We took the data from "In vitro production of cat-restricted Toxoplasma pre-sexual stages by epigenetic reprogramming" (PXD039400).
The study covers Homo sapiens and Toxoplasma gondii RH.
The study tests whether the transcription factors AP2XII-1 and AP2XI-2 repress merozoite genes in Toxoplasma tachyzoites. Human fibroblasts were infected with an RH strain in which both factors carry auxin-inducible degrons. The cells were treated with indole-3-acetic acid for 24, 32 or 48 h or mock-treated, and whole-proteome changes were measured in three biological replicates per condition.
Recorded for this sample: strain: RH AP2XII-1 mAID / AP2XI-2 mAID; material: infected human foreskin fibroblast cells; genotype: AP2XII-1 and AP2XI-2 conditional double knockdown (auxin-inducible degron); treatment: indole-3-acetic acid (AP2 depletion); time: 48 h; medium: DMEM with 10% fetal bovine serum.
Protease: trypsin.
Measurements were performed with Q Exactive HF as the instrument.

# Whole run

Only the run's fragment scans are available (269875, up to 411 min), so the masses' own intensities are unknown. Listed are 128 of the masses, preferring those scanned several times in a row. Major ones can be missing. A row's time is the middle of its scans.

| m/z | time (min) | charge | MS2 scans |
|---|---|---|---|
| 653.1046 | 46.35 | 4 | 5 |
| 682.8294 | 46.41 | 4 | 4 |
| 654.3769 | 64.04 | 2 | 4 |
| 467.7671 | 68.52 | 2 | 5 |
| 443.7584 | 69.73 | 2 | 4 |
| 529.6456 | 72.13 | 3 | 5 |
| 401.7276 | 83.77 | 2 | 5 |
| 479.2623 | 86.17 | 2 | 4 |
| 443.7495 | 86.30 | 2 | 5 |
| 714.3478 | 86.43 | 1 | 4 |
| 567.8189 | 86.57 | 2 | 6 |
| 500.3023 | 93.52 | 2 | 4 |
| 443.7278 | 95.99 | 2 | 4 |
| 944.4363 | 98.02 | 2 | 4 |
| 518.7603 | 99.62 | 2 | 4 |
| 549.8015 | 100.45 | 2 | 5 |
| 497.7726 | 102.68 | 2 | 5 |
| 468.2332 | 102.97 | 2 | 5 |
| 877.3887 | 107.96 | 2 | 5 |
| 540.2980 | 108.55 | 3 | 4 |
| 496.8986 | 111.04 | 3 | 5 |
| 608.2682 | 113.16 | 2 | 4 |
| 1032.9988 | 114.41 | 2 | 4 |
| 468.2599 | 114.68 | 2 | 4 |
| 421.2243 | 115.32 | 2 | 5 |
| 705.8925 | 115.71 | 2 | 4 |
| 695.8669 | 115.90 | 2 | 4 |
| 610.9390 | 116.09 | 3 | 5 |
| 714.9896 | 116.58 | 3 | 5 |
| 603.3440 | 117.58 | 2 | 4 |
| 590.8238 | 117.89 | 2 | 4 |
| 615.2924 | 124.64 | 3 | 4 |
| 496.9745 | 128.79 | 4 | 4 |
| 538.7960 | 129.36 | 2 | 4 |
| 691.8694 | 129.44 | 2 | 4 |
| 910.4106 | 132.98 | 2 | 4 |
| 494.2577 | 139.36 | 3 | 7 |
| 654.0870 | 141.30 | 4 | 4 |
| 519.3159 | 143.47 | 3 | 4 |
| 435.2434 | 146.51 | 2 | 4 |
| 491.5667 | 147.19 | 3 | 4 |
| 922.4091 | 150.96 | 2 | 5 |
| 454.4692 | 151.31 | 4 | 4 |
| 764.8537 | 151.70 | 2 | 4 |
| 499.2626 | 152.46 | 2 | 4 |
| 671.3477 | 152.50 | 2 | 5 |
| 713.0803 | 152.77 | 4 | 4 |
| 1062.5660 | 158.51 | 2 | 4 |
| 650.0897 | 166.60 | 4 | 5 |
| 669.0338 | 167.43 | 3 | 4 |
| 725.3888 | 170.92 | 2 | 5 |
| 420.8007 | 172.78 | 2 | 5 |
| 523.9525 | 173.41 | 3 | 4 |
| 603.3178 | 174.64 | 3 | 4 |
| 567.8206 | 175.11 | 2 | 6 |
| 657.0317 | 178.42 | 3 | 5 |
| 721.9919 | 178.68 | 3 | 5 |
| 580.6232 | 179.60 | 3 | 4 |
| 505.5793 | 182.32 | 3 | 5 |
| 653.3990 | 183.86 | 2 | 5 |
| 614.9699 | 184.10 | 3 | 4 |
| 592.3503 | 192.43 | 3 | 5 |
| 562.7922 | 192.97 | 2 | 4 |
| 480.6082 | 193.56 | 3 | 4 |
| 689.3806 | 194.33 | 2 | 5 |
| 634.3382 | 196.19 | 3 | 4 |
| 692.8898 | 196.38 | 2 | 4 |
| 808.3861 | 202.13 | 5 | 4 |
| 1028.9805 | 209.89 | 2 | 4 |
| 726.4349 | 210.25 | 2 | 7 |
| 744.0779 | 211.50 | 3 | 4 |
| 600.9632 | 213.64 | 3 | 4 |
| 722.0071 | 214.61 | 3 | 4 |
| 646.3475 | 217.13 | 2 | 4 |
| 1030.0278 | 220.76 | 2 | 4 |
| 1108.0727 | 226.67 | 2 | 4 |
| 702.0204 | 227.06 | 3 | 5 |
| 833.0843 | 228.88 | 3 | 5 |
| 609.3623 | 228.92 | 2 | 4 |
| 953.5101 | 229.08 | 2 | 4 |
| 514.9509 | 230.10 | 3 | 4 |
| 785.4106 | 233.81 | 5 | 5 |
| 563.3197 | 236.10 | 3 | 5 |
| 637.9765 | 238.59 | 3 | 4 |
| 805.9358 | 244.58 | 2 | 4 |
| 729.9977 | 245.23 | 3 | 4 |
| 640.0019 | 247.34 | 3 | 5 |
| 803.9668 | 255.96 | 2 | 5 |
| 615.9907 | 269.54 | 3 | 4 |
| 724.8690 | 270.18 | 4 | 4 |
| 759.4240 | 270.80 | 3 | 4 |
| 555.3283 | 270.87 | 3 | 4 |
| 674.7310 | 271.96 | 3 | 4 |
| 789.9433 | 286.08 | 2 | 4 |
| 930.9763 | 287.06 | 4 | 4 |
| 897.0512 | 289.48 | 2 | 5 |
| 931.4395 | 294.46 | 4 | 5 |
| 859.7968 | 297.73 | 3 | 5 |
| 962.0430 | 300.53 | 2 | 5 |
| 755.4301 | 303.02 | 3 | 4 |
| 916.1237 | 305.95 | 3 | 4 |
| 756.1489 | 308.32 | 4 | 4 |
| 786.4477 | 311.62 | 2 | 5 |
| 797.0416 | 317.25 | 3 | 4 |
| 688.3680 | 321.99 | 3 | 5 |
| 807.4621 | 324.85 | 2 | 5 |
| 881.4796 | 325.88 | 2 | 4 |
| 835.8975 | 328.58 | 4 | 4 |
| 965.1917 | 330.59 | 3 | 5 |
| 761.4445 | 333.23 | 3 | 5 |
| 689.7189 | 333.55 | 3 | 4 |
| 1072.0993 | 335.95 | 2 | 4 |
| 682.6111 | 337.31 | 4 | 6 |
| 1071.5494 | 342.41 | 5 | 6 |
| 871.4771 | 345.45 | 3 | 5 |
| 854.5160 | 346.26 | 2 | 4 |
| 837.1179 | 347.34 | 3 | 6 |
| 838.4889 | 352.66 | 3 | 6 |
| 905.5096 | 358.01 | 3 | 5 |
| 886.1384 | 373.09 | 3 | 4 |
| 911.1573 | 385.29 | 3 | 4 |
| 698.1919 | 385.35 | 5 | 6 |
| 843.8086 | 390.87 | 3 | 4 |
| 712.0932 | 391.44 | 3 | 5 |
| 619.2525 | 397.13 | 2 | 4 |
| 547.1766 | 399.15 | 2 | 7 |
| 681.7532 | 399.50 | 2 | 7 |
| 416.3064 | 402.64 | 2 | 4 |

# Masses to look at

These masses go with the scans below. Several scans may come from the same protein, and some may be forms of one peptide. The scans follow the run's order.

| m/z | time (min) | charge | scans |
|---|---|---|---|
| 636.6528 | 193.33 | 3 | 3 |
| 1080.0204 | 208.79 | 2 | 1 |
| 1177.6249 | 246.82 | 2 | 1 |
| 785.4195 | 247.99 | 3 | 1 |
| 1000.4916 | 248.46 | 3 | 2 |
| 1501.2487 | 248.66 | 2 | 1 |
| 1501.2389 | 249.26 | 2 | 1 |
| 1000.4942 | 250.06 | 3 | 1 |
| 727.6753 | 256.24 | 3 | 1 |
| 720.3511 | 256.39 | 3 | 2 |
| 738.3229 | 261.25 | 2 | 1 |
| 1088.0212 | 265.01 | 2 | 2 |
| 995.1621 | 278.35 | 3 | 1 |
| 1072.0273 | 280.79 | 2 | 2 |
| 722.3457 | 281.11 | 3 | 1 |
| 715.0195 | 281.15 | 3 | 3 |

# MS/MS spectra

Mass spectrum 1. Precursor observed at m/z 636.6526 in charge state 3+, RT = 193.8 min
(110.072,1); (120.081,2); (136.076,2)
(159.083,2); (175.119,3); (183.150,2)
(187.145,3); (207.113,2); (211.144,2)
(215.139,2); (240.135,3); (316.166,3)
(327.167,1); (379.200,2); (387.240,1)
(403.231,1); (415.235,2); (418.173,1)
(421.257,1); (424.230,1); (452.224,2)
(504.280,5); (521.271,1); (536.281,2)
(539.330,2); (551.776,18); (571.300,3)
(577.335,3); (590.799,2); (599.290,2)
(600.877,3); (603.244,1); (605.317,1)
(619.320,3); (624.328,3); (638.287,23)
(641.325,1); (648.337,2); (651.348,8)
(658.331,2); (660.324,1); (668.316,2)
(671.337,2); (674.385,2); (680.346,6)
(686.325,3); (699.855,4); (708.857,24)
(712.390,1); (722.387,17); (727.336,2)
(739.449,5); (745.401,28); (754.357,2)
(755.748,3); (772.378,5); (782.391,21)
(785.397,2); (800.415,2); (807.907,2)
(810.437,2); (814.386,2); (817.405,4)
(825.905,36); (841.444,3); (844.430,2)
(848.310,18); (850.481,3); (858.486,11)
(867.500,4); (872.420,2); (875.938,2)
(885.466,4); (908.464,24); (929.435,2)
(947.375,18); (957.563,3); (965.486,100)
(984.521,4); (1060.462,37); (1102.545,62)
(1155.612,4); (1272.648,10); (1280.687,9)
What each peak is: 175.12: y1 +R, 403.23: y3 +VE, 504.28: y4 +T, 651.35: y5 +F, 722.39: y6 +A, 908.46: y7 +W, 965.49: y8 +G, 1102.55: y9 +H, 551.78: y9^2, 1272.65: y11 +GL, 680.35: y12^2 +S, 708.86: y13^2 +G, 782.39: y14^2 +F, 825.91: y15^2 +S, 671.34: y12-H2O^2, 699.86: y13-H2O^2, 240.14: b3-H2O, 327.17: b4-H2O, 110.07: immonium H, 120.08: immonium F
Candidate sequences: {"GTVSFGSGLHGWAFTVER": 0.99}

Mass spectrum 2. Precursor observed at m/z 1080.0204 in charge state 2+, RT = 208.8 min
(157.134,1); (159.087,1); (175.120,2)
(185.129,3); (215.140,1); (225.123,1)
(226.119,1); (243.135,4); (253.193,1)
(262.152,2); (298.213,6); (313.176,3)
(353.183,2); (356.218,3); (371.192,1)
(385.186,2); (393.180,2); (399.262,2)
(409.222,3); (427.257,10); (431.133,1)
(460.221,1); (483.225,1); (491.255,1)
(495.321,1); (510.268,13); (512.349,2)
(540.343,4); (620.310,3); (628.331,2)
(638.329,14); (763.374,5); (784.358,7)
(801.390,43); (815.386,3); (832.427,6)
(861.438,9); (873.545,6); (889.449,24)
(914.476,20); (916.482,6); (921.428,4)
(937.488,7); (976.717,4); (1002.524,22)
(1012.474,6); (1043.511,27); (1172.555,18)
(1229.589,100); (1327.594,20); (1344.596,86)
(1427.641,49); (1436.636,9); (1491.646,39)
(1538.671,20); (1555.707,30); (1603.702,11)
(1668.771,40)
What each peak is: 175.12: y1 +R, 262.15: y2 +S, 409.22: y3 +F, 510.27: y4 +T, 638.33: y5 +Q, 801.39: y6 +Y, 914.48: y7 +I, 1043.51: y8 +E, 1172.56: y9 +E, 1229.59: y10 +G, 1344.60: y11 +D, 1491.65: y12 +M[Oxidation], 185.13: b2 +AL, 298.21: b3 +L, 427.26: b4 +E, 540.34: b5 +L, 620.31: y5-H2O, 784.36: y6-NH3, 1327.59: y11-NH3, 1427.64: y12-CH4SO, 1555.71: y13-CH4SO, 157.13: a2, 399.26: a4, 512.35: a5, 215.14: int(LE-CO), 225.12: int(LE-H2O), 243.14: int(LE), 353.18: int(ELQ-H2O), 356.22: int(LLE), 371.19: int(ELQ), 393.18: int(YQT)
Candidate sequences: {"ALLELQM[Oxidation]DGEEIYQTFSR": 0.99}

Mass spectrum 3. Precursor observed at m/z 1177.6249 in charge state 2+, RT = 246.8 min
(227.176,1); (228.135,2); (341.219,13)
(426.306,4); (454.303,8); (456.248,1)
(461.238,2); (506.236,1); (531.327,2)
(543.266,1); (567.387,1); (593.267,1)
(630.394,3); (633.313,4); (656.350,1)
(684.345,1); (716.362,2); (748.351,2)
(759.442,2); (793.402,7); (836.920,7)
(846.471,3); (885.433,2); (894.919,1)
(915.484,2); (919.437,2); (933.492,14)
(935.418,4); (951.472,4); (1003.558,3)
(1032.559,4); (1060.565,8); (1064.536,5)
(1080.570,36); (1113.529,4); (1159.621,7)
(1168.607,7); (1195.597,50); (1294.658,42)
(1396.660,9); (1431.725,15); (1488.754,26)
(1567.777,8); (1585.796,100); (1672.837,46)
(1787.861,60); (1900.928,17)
What each peak is: 531.33: y5, 630.39: y6 +V, 759.44: y7 +E, 846.47: y8 +S, 933.49: y9 +S, 1080.57: y10 +F, 1195.60: y11 +D, 1294.66: y12 +V, 1431.73: y13 +H, 716.36: y13^2, 1488.75: y14 +G, 1585.80: y15 +P, 793.40: y15^2, 1672.84: y16 +S, 836.92: y16^2, 1787.86: y17 +D, 1900.93: y18 +I, 1064.54: y20^2 +NL, 227.18: b2 +LI, 341.22: b3 +N, 454.30: b4 +L, 567.39: b5 +I, 915.48: y9-H2O, 1567.78: y15-H2O, 885.43: y17-H2O^2, 426.31: a4, 1168.61: parent-H2O^2, 228.14: int(IN), 456.25: int(NLID), 506.24: int(PGHVD)
Candidate sequences: {"LINLIDSPGHVDFSSEVTAALR": 0.99}

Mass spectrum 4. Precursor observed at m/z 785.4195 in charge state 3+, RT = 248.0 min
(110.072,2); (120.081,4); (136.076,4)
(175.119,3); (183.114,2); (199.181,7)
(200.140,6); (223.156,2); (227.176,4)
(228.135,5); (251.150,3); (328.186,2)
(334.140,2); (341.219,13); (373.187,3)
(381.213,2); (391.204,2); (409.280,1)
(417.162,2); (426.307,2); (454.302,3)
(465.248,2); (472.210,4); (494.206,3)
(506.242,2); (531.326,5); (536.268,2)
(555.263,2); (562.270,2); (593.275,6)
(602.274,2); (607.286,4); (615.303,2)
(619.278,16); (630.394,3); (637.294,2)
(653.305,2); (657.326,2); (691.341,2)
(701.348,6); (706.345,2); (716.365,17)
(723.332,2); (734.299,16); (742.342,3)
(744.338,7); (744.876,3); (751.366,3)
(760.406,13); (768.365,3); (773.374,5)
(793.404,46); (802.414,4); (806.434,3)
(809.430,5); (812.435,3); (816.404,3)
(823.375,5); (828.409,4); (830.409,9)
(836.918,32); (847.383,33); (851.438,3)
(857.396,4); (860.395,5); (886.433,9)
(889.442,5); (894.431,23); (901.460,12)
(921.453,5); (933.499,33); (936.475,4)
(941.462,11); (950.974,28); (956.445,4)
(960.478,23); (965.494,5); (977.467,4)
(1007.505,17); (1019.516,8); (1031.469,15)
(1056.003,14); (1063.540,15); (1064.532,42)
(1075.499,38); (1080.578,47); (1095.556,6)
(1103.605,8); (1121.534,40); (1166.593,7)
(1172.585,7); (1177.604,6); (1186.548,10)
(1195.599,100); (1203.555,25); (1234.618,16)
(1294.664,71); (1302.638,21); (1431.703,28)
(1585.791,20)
Same neutral mass as scan 3, at another charge. Recurring here: scan 3's y10, y11, y12, y13^2, y15, y15^2, y16^2 and y20^2.
What each peak is: 175.12: y1 +R, 531.33: y5, 630.39: y6 +V, 933.50: y9 +SSE, 1080.58: y10 +F, 1195.60: y11 +D, 1294.66: y12 +V, 716.37: y13^2 +H, 744.88: y14^2 +G, 1585.79: y15 +P, 793.40: y15^2, 836.92: y16^2 +S, 894.43: y17^2 +D, 950.97: y18^2 +I, 1007.51: y19^2 +L, 1064.53: y20^2 +N, 227.18: b2 +LI, 341.22: b3 +N, 454.30: b4 +L, 1063.54: y10-NH3, 828.41: y16-NH3^2, 199.18: a2, 426.31: a4, 200.14: int(IN-CO), 228.14: int(IN), 653.31: int(PGHVDF), 110.07: immonium H, 120.08: immonium F
Candidate sequences: {"LINLIDSPGHVDFSSEVTAALR": 0.99}

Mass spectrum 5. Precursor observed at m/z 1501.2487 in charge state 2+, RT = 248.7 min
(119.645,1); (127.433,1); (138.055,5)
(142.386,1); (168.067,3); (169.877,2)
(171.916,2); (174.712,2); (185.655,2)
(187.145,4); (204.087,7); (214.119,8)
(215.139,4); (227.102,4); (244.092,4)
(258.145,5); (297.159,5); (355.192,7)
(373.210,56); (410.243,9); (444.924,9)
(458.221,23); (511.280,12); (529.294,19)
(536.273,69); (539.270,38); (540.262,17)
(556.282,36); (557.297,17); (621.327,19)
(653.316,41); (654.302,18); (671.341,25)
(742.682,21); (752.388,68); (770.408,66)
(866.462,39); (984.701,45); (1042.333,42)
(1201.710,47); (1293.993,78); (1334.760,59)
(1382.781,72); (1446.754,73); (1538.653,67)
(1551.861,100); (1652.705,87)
What each peak is: 373.21: y3 +PEK, 536.27: y4 +Y, 215.14: b2 +TI, 458.22: b4 +EN, 557.30: b5 +V, 671.34: b6 +N, 770.41: b7 +V, 258.15: y2-H2O, 540.26: b5-NH3, 752.39: b7-H2O, 866.46: b8-NH3, 187.15: a2
Candidate sequences: {"TIENVNVIISTYNDELM[Oxidation]GDVQVYPEK picked at isotope +2": 0.85}

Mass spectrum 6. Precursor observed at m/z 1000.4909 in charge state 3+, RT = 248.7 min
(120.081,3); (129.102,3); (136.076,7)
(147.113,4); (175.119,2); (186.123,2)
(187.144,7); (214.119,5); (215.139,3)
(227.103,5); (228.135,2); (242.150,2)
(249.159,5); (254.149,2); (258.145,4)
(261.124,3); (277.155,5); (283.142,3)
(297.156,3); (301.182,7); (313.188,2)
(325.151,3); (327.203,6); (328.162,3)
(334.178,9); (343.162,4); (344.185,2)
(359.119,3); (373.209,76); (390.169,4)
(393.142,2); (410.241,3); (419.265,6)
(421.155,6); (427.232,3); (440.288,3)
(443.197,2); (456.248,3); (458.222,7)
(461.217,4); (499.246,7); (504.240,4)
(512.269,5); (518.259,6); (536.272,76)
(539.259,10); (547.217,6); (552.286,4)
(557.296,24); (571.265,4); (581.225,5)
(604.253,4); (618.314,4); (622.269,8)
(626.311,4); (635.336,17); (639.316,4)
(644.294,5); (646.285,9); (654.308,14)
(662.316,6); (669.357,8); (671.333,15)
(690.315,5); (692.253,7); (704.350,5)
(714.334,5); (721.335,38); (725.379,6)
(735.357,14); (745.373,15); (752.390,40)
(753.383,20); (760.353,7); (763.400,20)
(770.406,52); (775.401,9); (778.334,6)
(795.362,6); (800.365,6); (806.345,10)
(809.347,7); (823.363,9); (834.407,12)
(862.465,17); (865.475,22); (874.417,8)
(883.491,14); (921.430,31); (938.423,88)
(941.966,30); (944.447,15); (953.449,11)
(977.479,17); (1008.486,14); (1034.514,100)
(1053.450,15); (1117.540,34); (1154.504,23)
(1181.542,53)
What each peak is: 147.11: y1 +K, 373.21: y3 +PE, 536.27: y4 +Y, 635.34: y5 +V, 763.40: y6 +Q, 862.47: y7 +V, 977.48: y8 +D, 1034.51: y9 +G, 1181.54: y10 +M[Oxidation], 215.14: b2 +TI, 344.19: b3 +E, 458.22: b4 +N, 557.30: b5 +V, 671.33: b6 +N, 770.41: b7 +V, 883.49: b8 +I, 129.10: y1-H2O, 258.15: y2-H2O, 518.26: y4-H2O, 618.31: y5-NH3, 639.32: y11-NH3^2, 654.31: b6-NH3, 752.39: b7-H2O, 753.38: b7-NH3, 865.48: b8-H2O, 187.14: a2, 186.12: int(NV-CO), 214.12: int(NV), 227.10: int(PE), 228.14: int(VQ), 261.12: int(YP), 313.19: int(VNV), 325.15: int(ENV-H2O), 327.20: int(NVI), 328.16: int(NVN), 343.16: int(ENV), 359.12: int(NDE), 390.17: int(ELM[Oxidation]), 393.14: int(YND), 427.23: int(NVNV), 440.29: int(NVII), 456.25: int(IENV), 136.08: immonium Y
Candidate sequences: {"TIENVNVIISTYNDELM[Oxidation]GDVQVYPEK": 0.99}

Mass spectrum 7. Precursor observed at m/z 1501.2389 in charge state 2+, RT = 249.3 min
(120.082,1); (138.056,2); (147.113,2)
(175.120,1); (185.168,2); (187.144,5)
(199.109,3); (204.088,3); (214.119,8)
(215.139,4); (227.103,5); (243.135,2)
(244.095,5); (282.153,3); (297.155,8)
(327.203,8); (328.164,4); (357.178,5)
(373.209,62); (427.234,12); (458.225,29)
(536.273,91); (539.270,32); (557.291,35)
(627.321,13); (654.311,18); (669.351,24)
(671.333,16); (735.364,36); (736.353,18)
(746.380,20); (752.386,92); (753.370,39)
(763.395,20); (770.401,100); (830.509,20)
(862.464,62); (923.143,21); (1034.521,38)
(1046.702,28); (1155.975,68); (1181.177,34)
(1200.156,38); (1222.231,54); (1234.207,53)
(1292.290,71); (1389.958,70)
What each peak is: 147.11: y1 +K, 373.21: y3 +PE, 536.27: y4 +Y, 763.40: y6 +QV, 862.46: y7 +V, 1034.52: y9 +GD, 215.14: b2 +TI, 458.23: b4 +EN, 557.29: b5 +V, 671.33: b6 +N, 770.40: b7 +V, 746.38: y6-NH3, 654.31: b6-NH3, 752.39: b7-H2O, 753.37: b7-NH3, 187.14: a2, 199.11: int(PE-CO), 214.12: int(NV), 227.10: int(PE), 243.14: int(IE), 244.10: int(EN), 327.20: int(NVI), 357.18: int(IEN)
Candidate sequences: {"TIENVNVIISTYNDELM[Oxidation]GDVQVYPEK picked at isotope +2": 0.85}

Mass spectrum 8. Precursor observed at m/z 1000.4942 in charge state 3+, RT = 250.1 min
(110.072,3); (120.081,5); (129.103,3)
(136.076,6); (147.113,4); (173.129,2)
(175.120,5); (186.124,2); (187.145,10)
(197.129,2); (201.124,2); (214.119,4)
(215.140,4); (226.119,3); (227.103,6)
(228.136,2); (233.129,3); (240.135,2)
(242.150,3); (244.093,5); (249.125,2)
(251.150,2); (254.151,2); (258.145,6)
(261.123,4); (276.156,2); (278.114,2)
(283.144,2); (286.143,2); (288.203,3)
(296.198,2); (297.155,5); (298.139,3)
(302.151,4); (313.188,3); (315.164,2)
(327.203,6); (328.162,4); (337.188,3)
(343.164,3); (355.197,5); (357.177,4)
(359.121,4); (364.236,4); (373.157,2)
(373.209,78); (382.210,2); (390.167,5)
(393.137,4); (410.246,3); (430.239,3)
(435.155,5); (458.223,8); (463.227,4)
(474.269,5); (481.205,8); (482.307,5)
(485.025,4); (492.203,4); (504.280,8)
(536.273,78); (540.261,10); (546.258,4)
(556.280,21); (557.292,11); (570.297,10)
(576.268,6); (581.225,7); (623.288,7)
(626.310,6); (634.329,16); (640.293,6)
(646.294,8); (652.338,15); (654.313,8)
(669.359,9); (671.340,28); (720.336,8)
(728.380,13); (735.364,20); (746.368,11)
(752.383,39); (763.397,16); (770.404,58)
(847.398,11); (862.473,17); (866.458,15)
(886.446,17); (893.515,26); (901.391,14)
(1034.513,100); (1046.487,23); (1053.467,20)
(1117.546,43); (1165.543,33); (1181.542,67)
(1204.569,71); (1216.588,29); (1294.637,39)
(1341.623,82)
Same precursor as scan 6. Recurring here: scan 6's b7, y1, y3, y4, y6, y7, y9 and y10.
What each peak is: 147.11: y1 +K, 276.16: y2 +E, 373.21: y3 +P, 536.27: y4 +Y, 763.40: y6 +QV, 382.21: y6^2, 862.47: y7 +V, 1034.51: y9 +GD, 1181.54: y10 +M[Oxidation], 1294.64: y11 +L, 215.14: b2 +TI, 458.22: b4 +EN, 557.29: b5 +V, 671.34: b6 +N, 770.40: b7 +V, 129.10: y1-H2O, 258.15: y2-H2O, 355.20: y3-H2O, 746.37: y6-NH3, 197.13: b2-H2O, 540.26: b5-NH3, 654.31: b6-NH3, 752.38: b7-H2O, 866.46: b8-NH3, 187.15: a2, 173.13: int(IS-CO), 186.12: int(NV-CO), 201.12: int(IS), 214.12: int(NV), 227.10: int(PE), 228.14: int(VQ), 233.13: int(YP-CO), 244.09: int(EN), 261.12: int(YP), 278.11: int(YN), 313.19: int(VNV), 327.20: int(NVI), 328.16: int(NVN), 343.16: int(ENV), 357.18: int(IEN), 359.12: int(NDE), 390.17: int(ELM[Oxidation]), 136.08: immonium Y
Candidate sequences: {"TIENVNVIISTYNDELM[Oxidation]GDVQVYPEK": 0.99}

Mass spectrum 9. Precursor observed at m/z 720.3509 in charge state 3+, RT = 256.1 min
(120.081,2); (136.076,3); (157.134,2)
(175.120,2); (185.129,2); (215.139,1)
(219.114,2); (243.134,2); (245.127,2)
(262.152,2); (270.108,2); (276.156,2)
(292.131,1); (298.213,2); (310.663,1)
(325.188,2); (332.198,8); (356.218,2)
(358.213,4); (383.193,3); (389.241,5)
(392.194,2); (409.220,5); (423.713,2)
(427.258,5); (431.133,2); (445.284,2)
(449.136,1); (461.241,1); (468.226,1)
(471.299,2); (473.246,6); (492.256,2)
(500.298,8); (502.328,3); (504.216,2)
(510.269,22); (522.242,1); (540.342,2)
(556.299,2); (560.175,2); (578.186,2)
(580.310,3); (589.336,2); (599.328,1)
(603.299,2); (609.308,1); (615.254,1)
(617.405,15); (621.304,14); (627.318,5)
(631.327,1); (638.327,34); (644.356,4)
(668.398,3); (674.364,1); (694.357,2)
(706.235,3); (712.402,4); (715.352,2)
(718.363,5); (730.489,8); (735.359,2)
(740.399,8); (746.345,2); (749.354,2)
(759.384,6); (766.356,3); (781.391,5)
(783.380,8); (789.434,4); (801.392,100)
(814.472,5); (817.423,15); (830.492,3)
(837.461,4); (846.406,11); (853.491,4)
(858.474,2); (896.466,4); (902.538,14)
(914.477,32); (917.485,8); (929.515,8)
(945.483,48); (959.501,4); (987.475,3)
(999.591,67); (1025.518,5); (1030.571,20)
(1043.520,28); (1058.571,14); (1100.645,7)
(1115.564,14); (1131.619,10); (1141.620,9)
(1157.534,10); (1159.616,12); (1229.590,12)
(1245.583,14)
The same neutral mass as scan 2, in a different charge state, but 47 min later. Recurring here: scan 2's y2, y3, y4, y5, y6, y7, y8 and y10.
What each peak is: 175.12: y1 +R, 262.15: y2 +S, 409.22: y3 +F, 510.27: y4 +T, 638.33: y5 +Q, 801.39: y6 +Y, 914.48: y7 +I, 1043.52: y8 +E, 1229.59: y10 +GE, 185.13: b2 +AL, 298.21: b3 +L, 427.26: b4 +E, 540.34: b5 +L, 668.40: b6 +Q, 987.48: b9 +M[Oxidation]DG, 1245.58: b11 +EE, 245.13: y2-NH3, 392.19: y3-NH3, 492.26: y4-H2O, 621.30: y5-NH3, 310.66: y5-H2O^2, 783.38: y6-H2O, 896.47: y7-H2O, 1025.52: y8-H2O, 157.13: a2, 215.14: int(LE-CO), 243.13: int(LE), 292.13: int(YQ), 356.22: int(LLE), 449.14: int(M[Oxidation]DGE), 504.22: int(LQM[Oxidation]D), 120.08: immonium F, 136.08: immonium Y
Candidate sequences: {"ALLELQM[Oxidation]DGEEIYQTFSR": 0.99}
Further peaks fit a co-eluting peptide: VSDYRPVQITPGDLPFLLK, 3+, precursor 720.07. Ions: 617.41: y5, 730.49: y6, 817.42: b7, 902.54: y8, 945.48: b8, 999.59: y9, 1058.57: b9, 1100.65: y10, 1159.62: b10

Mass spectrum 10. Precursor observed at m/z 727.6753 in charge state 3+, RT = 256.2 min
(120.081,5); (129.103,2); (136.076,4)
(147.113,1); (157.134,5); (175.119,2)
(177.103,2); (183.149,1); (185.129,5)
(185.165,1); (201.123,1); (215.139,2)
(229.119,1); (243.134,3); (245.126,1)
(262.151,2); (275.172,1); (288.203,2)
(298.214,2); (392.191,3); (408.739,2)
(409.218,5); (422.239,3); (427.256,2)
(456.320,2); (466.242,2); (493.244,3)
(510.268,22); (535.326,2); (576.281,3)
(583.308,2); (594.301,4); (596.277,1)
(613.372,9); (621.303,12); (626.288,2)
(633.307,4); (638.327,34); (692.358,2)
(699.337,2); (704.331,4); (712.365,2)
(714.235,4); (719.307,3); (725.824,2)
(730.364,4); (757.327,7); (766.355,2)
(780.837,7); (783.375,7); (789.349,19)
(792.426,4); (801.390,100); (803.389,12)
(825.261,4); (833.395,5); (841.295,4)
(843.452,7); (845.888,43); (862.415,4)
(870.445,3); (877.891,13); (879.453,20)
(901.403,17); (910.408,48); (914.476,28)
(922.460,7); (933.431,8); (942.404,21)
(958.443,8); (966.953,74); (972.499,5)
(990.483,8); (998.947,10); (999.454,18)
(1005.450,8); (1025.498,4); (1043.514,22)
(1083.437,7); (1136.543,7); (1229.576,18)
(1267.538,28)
Against scan 9, this peptide measures about 21.97 Da heavier. Recurring here: scan 9's y2, y3, y4, y5, y6, y7, y8 and y10. Moved by the same mass: scan 9's b11 to 1267.54.
What each peak is: 175.12: y1 +R, 262.15: y2 +S, 409.22: y3 +F, 510.27: y4 +T, 638.33: y5 +Q, 801.39: y6 +Y, 914.48: y7 +I, 1043.51: y8 +E, 1229.58: y10 +GE, 757.33: y12^2 +M[Oxidation]D[Cation:Na], 877.89: y14^2 +LQ, 942.40: y15^2 +E, 998.95: y16^2 +L, 185.13: b2 +AL, 298.21: b3 +L, 427.26: b4 +E, 1267.54: b11, 245.13: y2-NH3, 392.19: y3-NH3, 493.24: y4-NH3, 621.30: y5-NH3, 783.38: y6-H2O, 1025.50: y8-H2O, 845.89: y14-CH4SO^2, 910.41: y15-CH4SO^2, 966.95: y16-CH4SO^2, 157.13: a2, 215.14: int(LE-CO), 243.13: int(LE), 120.08: immonium F, 136.08: immonium Y, 999.45: y16^2 13C
Candidate sequences: {"ALLELQM[Oxidation]DGEEIYQTFSR + a sodium ion in place of a proton (+21.982 Da) (site open)": 0.90}

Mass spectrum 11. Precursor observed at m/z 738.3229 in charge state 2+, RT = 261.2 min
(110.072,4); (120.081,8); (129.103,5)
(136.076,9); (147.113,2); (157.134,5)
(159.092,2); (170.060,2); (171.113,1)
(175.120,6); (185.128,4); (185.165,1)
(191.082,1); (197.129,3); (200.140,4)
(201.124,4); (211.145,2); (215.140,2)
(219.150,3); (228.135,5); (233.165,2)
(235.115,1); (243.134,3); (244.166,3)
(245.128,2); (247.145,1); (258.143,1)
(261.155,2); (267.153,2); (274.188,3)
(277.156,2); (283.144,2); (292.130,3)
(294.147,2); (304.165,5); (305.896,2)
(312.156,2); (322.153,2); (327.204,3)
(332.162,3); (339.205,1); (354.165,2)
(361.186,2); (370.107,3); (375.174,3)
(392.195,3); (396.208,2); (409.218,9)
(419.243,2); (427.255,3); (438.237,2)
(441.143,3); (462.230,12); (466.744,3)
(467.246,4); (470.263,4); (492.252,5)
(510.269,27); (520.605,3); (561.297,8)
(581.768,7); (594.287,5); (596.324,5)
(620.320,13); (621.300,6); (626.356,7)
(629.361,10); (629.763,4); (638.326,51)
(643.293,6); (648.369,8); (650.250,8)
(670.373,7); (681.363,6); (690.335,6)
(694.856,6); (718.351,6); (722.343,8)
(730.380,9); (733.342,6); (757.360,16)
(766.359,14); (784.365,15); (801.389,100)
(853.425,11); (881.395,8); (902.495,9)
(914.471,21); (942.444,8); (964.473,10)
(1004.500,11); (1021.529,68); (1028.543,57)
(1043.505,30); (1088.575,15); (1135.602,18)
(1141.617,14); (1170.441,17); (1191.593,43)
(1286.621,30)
Against scan 2, this peptide measures about 683.39 Da lighter. The peaks in common include scan 2's y1, y3, y4, y5, y6, y7 and y8.
What each peak is: 175.12: y1 +R, 409.22: y3 +FS, 510.27: y4 +T, 638.33: y5 +Q, 801.39: y6 +Y, 914.47: y7 +I, 1043.51: y8 +E, 245.13: y2-NH3, 392.20: y3-NH3, 492.25: y4-H2O, 620.32: y5-H2O, 621.30: y5-NH3, 784.37: y6-NH3, 120.08: immonium F, 136.08: immonium Y
Candidate sequences: {"MDGEEIYQTFSR": 0.90}

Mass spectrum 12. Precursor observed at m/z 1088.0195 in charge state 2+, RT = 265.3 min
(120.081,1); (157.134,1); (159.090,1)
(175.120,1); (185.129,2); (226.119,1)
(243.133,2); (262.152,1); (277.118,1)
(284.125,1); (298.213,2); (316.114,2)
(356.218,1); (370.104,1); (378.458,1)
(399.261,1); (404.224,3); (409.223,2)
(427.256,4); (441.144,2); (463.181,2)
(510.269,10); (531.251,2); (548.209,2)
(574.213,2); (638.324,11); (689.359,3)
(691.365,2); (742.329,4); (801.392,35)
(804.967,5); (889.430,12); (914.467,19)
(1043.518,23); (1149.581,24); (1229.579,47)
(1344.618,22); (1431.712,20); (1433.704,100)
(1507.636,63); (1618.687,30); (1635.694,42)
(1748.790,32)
Against scan 9, this peptide measures about 15.99 Da heavier. The peaks in common include that scan's y2, y3, y4, y5, y6, y7, y8 and y10.
What each peak is: 175.12: y1 +R, 262.15: y2 +S, 409.22: y3 +F, 510.27: y4 +T, 638.32: y5 +Q, 801.39: y6 +Y, 914.47: y7 +I, 1043.52: y8 +E, 1229.58: y10 +GE, 1344.62: y11 +D, 1507.64: y12 +M[Dioxidation], 1635.69: y13 +Q, 1748.79: y14 +L, 185.13: b2 +AL, 298.21: b3 +L, 427.26: b4 +E, 1618.69: y13-NH3, 157.13: a2, 399.26: a4, 243.13: int(LE), 316.11: int(GEE), 356.22: int(LLE), 120.08: immonium F
Candidate sequences: {"ALLELQM[Dioxidation]DGEEIYQTFSR": 0.90}

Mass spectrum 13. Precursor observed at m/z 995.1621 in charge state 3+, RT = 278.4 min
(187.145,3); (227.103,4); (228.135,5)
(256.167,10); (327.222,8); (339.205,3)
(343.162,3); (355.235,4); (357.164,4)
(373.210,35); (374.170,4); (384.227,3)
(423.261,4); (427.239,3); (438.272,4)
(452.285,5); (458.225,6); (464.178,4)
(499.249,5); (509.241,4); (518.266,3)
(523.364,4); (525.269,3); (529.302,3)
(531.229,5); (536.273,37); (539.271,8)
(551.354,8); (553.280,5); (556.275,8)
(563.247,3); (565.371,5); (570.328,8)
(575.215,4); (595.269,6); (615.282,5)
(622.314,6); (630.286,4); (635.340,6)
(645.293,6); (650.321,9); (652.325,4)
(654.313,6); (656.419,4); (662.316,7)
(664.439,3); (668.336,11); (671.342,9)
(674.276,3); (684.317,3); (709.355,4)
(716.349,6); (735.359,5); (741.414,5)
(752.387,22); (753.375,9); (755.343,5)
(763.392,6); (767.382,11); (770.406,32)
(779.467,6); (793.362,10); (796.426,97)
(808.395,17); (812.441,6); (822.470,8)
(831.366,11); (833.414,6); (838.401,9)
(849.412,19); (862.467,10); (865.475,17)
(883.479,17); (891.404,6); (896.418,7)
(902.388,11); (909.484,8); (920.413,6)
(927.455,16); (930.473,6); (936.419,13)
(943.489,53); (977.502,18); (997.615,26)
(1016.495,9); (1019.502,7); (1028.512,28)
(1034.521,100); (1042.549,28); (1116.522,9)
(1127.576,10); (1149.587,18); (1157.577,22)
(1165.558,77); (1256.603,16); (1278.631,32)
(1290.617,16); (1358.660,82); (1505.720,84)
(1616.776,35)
Compared with scan 6, this peptide measures about 15.99 Da lighter. The peaks in common include scan 6's b7, b8, y3, y4, y5, y6, y7 and y9. Moved by the same mass: scan 6's y10 to 1165.56.
What each peak is: 373.21: y3 +PEK, 536.27: y4 +Y, 635.34: y5 +V, 763.39: y6 +Q, 862.47: y7 +V, 977.50: y8 +D, 1034.52: y9 +G, 1165.56: y10 +M, 1278.63: y11 +L, 458.23: b4, 671.34: b6 +VN, 770.41: b7 +V, 883.48: b8 +I, 518.27: y4-H2O, 1016.50: y9-H2O, 891.40: y15-H2O^2, 654.31: b6-NH3, 752.39: b7-H2O, 753.38: b7-NH3, 865.48: b8-H2O, 187.15: a2, 343.16: int(ENV)
Candidate sequences: {"TIENVNVIISTYNDELMGDVQVYPEK": 0.99}
Further peaks fit a co-eluting peptide: VGVVQFSNDVFPEFYLK, 2+, precursor 994.52. Ions: 256.17: b3, 355.24: b4, 423.26: y3, 570.33: y4, 796.43: y6, 943.49: y7, 1358.66: y11

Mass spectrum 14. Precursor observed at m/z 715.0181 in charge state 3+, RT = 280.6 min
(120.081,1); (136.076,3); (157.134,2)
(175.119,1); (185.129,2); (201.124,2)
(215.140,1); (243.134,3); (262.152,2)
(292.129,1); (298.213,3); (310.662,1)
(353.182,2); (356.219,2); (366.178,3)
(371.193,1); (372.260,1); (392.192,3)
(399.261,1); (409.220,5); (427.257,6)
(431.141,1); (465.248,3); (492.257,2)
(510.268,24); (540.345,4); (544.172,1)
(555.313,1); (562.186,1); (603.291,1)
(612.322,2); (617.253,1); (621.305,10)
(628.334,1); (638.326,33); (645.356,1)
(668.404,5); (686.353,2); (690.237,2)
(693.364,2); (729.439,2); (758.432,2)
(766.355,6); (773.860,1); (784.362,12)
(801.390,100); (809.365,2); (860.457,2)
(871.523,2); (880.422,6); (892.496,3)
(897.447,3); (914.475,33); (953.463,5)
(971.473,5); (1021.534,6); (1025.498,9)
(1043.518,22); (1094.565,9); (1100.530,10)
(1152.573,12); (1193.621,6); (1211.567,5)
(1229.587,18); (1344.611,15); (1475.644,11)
Compared with scan 2, the neutral mass is about 15.99 Da lighter. The peaks in common include scan 2's y1, y2, y3, y4, y5, y6, y8 and y11. Shifted by that mass: that scan's y12 to 1475.64.
What each peak is: 175.12: y1 +R, 262.15: y2 +S, 409.22: y3 +F, 510.27: y4 +T, 638.33: y5 +Q, 801.39: y6 +Y, 1043.52: y8 +EI, 1344.61: y11 +DGE, 1475.64: y12 +M, 185.13: b2 +AL, 298.21: b3 +L, 427.26: b4 +E, 540.35: b5 +L, 668.40: b6 +Q, 914.48: b8 +MD, 1100.53: b10 +GE, 392.19: y3-NH3, 492.26: y4-H2O, 621.31: y5-NH3, 310.66: y5-H2O^2, 784.36: y6-NH3, 1025.50: y8-H2O, 897.45: b8-NH3, 1211.57: b11-H2O, 157.13: a2, 399.26: a4, 215.14: int(LE-CO), 243.13: int(LE), 292.13: int(YQ), 353.18: int(ELQ-H2O), 356.22: int(LLE), 371.19: int(ELQ), 431.14: int(DGEE), 120.08: immonium F, 136.08: immonium Y
Candidate sequences: {"ALLELQMDGEEIYQTFSR": 0.99}

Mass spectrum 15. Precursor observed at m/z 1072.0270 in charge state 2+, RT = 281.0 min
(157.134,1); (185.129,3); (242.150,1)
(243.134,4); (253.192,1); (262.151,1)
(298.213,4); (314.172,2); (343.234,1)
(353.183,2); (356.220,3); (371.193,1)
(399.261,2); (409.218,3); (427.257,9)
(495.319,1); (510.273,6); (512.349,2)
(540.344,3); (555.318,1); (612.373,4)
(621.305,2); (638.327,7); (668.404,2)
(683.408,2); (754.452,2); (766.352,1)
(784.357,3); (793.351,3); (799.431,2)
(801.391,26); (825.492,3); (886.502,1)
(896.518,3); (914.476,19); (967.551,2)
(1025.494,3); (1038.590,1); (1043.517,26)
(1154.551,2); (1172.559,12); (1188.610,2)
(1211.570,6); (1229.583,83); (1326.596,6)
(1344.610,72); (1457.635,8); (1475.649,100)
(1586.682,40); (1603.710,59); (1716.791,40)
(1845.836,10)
The same neutral mass as scan 14, in a different charge state and at about the same time. Recurring here: that scan's y2, y3, y4, y5, y6, y8, y11 and y12.
What each peak is: 262.15: y2 +SR, 409.22: y3 +F, 510.27: y4 +T, 638.33: y5 +Q, 801.39: y6 +Y, 1043.52: y8 +EI, 1172.56: y9 +E, 1344.61: y11 +DG, 1475.65: y12 +M, 1603.71: y13 +Q, 1716.79: y14 +L, 1845.84: y15 +E, 185.13: b2 +AL, 298.21: b3 +L, 427.26: b4 +E, 540.34: b5 +L, 668.40: b6 +Q, 914.48: b8 +MD, 1229.58: b11 +GEE, 621.31: y5-NH3, 784.36: y6-NH3, 1154.55: y9-H2O, 1326.60: y11-H2O, 1457.64: y12-H2O, 1586.68: y13-NH3, 793.35: y13-H2O^2, 1211.57: b11-H2O, 157.13: a2, 399.26: a4, 512.35: a5, 242.15: int(LQ), 243.13: int(LE), 353.18: int(ELQ-H2O), 356.22: int(LLE), 371.19: int(ELQ)
Candidate sequences: {"ALLELQMDGEEIYQTFSR": 0.99}

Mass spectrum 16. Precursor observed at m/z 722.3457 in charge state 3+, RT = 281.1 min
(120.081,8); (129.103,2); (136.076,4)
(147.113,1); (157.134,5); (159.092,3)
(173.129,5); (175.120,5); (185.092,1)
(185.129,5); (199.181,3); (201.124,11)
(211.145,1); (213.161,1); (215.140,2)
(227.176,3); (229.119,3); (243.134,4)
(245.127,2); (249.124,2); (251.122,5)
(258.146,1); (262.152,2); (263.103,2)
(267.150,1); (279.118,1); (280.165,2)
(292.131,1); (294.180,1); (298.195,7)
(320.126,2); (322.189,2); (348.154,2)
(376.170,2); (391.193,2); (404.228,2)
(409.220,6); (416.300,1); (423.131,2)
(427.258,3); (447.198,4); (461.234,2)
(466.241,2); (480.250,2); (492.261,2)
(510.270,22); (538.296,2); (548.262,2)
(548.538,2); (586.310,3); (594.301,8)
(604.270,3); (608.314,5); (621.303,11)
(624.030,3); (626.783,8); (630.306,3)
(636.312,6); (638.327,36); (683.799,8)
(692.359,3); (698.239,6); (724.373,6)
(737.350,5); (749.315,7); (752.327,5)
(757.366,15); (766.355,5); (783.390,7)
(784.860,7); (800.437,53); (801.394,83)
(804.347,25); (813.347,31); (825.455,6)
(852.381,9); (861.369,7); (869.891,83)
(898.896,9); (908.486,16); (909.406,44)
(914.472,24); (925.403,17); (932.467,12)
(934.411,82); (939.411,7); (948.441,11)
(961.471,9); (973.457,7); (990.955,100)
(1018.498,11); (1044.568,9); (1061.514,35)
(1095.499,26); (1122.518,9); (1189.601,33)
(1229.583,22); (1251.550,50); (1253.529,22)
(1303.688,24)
Relative to scan 10, this peptide measures about 15.99 Da lighter. Shared peaks include that scan's b2, b4, y1, y2, y3, y4, y5 and y6. Moved by the same mass, divided by the ion's charge: that scan's b11 to 1251.55, y12^2 to 749.32, y14^2 to 869.89, y15^2 to 934.41, y16^2 to 990.96.
What each peak is: 175.12: y1 +R, 262.15: y2 +S, 409.22: y3 +F, 510.27: y4 +T, 638.33: y5 +Q, 801.39: y6 +Y, 683.80: y11^2, 749.32: y12^2 +M, 813.35: y13^2 +Q, 869.89: y14^2 +L, 934.41: y15^2 +E, 990.96: y16^2 +L, 185.13: b2 +AL, 427.26: b4 +LE, 914.47: b8, 1122.52: b10 +GE[Cation:Na], 1251.55: b11 +E, 245.13: y2-NH3, 492.26: y4-H2O, 621.30: y5-NH3, 804.35: y13-H2O^2, 861.37: y14-NH3^2, 925.40: y15-H2O^2, 157.13: a2, 199.18: int(LL-CO), 215.14: int(LE-CO), 227.18: int(LL), 243.13: int(LE), 249.12: int(TF), 292.13: int(YQ), 120.08: immonium F, 136.08: immonium Y
Candidate sequences: {"ALLELQMDGEEIYQTFSR with a sodium ion in place of a proton (+21.982 Da) (unlocalised)": 0.90}

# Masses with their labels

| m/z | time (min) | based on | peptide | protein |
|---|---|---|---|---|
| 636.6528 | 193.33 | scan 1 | GTVSFGSGLHGWAFTVER | Elongation factor 2, putative (B6KID3) |
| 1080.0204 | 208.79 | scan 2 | ALLELQM[Oxidation]DGEEIYQTFSR | Elongation factor 2, putative (B6KID3) |
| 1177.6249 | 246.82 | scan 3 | LINLIDSPGHVDFSSEVTAALR | Elongation factor 2, putative (B6KID3) |
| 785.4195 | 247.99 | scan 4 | LINLIDSPGHVDFSSEVTAALR | Elongation factor 2, putative (B6KID3) |
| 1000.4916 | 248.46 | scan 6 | TIENVNVIISTYNDELM[Oxidation]GDVQVYPEK | Elongation factor 2, putative (B6KID3) |
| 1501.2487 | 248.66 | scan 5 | TIENVNVIISTYNDELM[Oxidation]GDVQVYPEK picked at isotope +2 | Elongation factor 2, putative (B6KID3) |
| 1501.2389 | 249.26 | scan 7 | TIENVNVIISTYNDELM[Oxidation]GDVQVYPEK picked at isotope +2 | Elongation factor 2, putative (B6KID3) |
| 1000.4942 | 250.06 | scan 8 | TIENVNVIISTYNDELM[Oxidation]GDVQVYPEK | Elongation factor 2, putative (B6KID3) |
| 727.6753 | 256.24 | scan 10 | ALLELQM[Oxidation]DGEEIYQTFSR, carrying a sodium ion in place of a proton (+21.982 Da) at an undetermined site | Elongation factor 2, putative (B6KID3) |
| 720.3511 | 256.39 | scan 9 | ALLELQM[Oxidation]DGEEIYQTFSR | Elongation factor 2, putative (B6KID3) |
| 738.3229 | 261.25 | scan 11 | MDGEEIYQTFSR | Elongation factor 2, putative (B6KID3) |
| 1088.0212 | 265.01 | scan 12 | ALLELQM[Dioxidation]DGEEIYQTFSR | Elongation factor 2, putative (B6KID3) |
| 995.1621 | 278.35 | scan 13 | TIENVNVIISTYNDELMGDVQVYPEK | Elongation factor 2, putative (B6KID3) |
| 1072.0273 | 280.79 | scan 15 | ALLELQMDGEEIYQTFSR | Elongation factor 2, putative (B6KID3) |
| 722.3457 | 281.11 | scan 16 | ALLELQMDGEEIYQTFSR and a sodium ion in place of a proton (+21.982 Da), position not fixed by the fragments | Elongation factor 2, putative (B6KID3) |
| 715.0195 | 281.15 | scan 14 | ALLELQMDGEEIYQTFSR | Elongation factor 2, putative (B6KID3) |

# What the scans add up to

- Scans 1, 2, 3, 4, 5, 6, 7, 8, 9, 10, 11, 12, 13, 14, 15 and 16: 5 peptides of Elongation factor 2, putative (BN1205_043820, B6KID3, Toxoplasma gondii). These scans cover residues 93-114 and 157-218 of its 832 residues.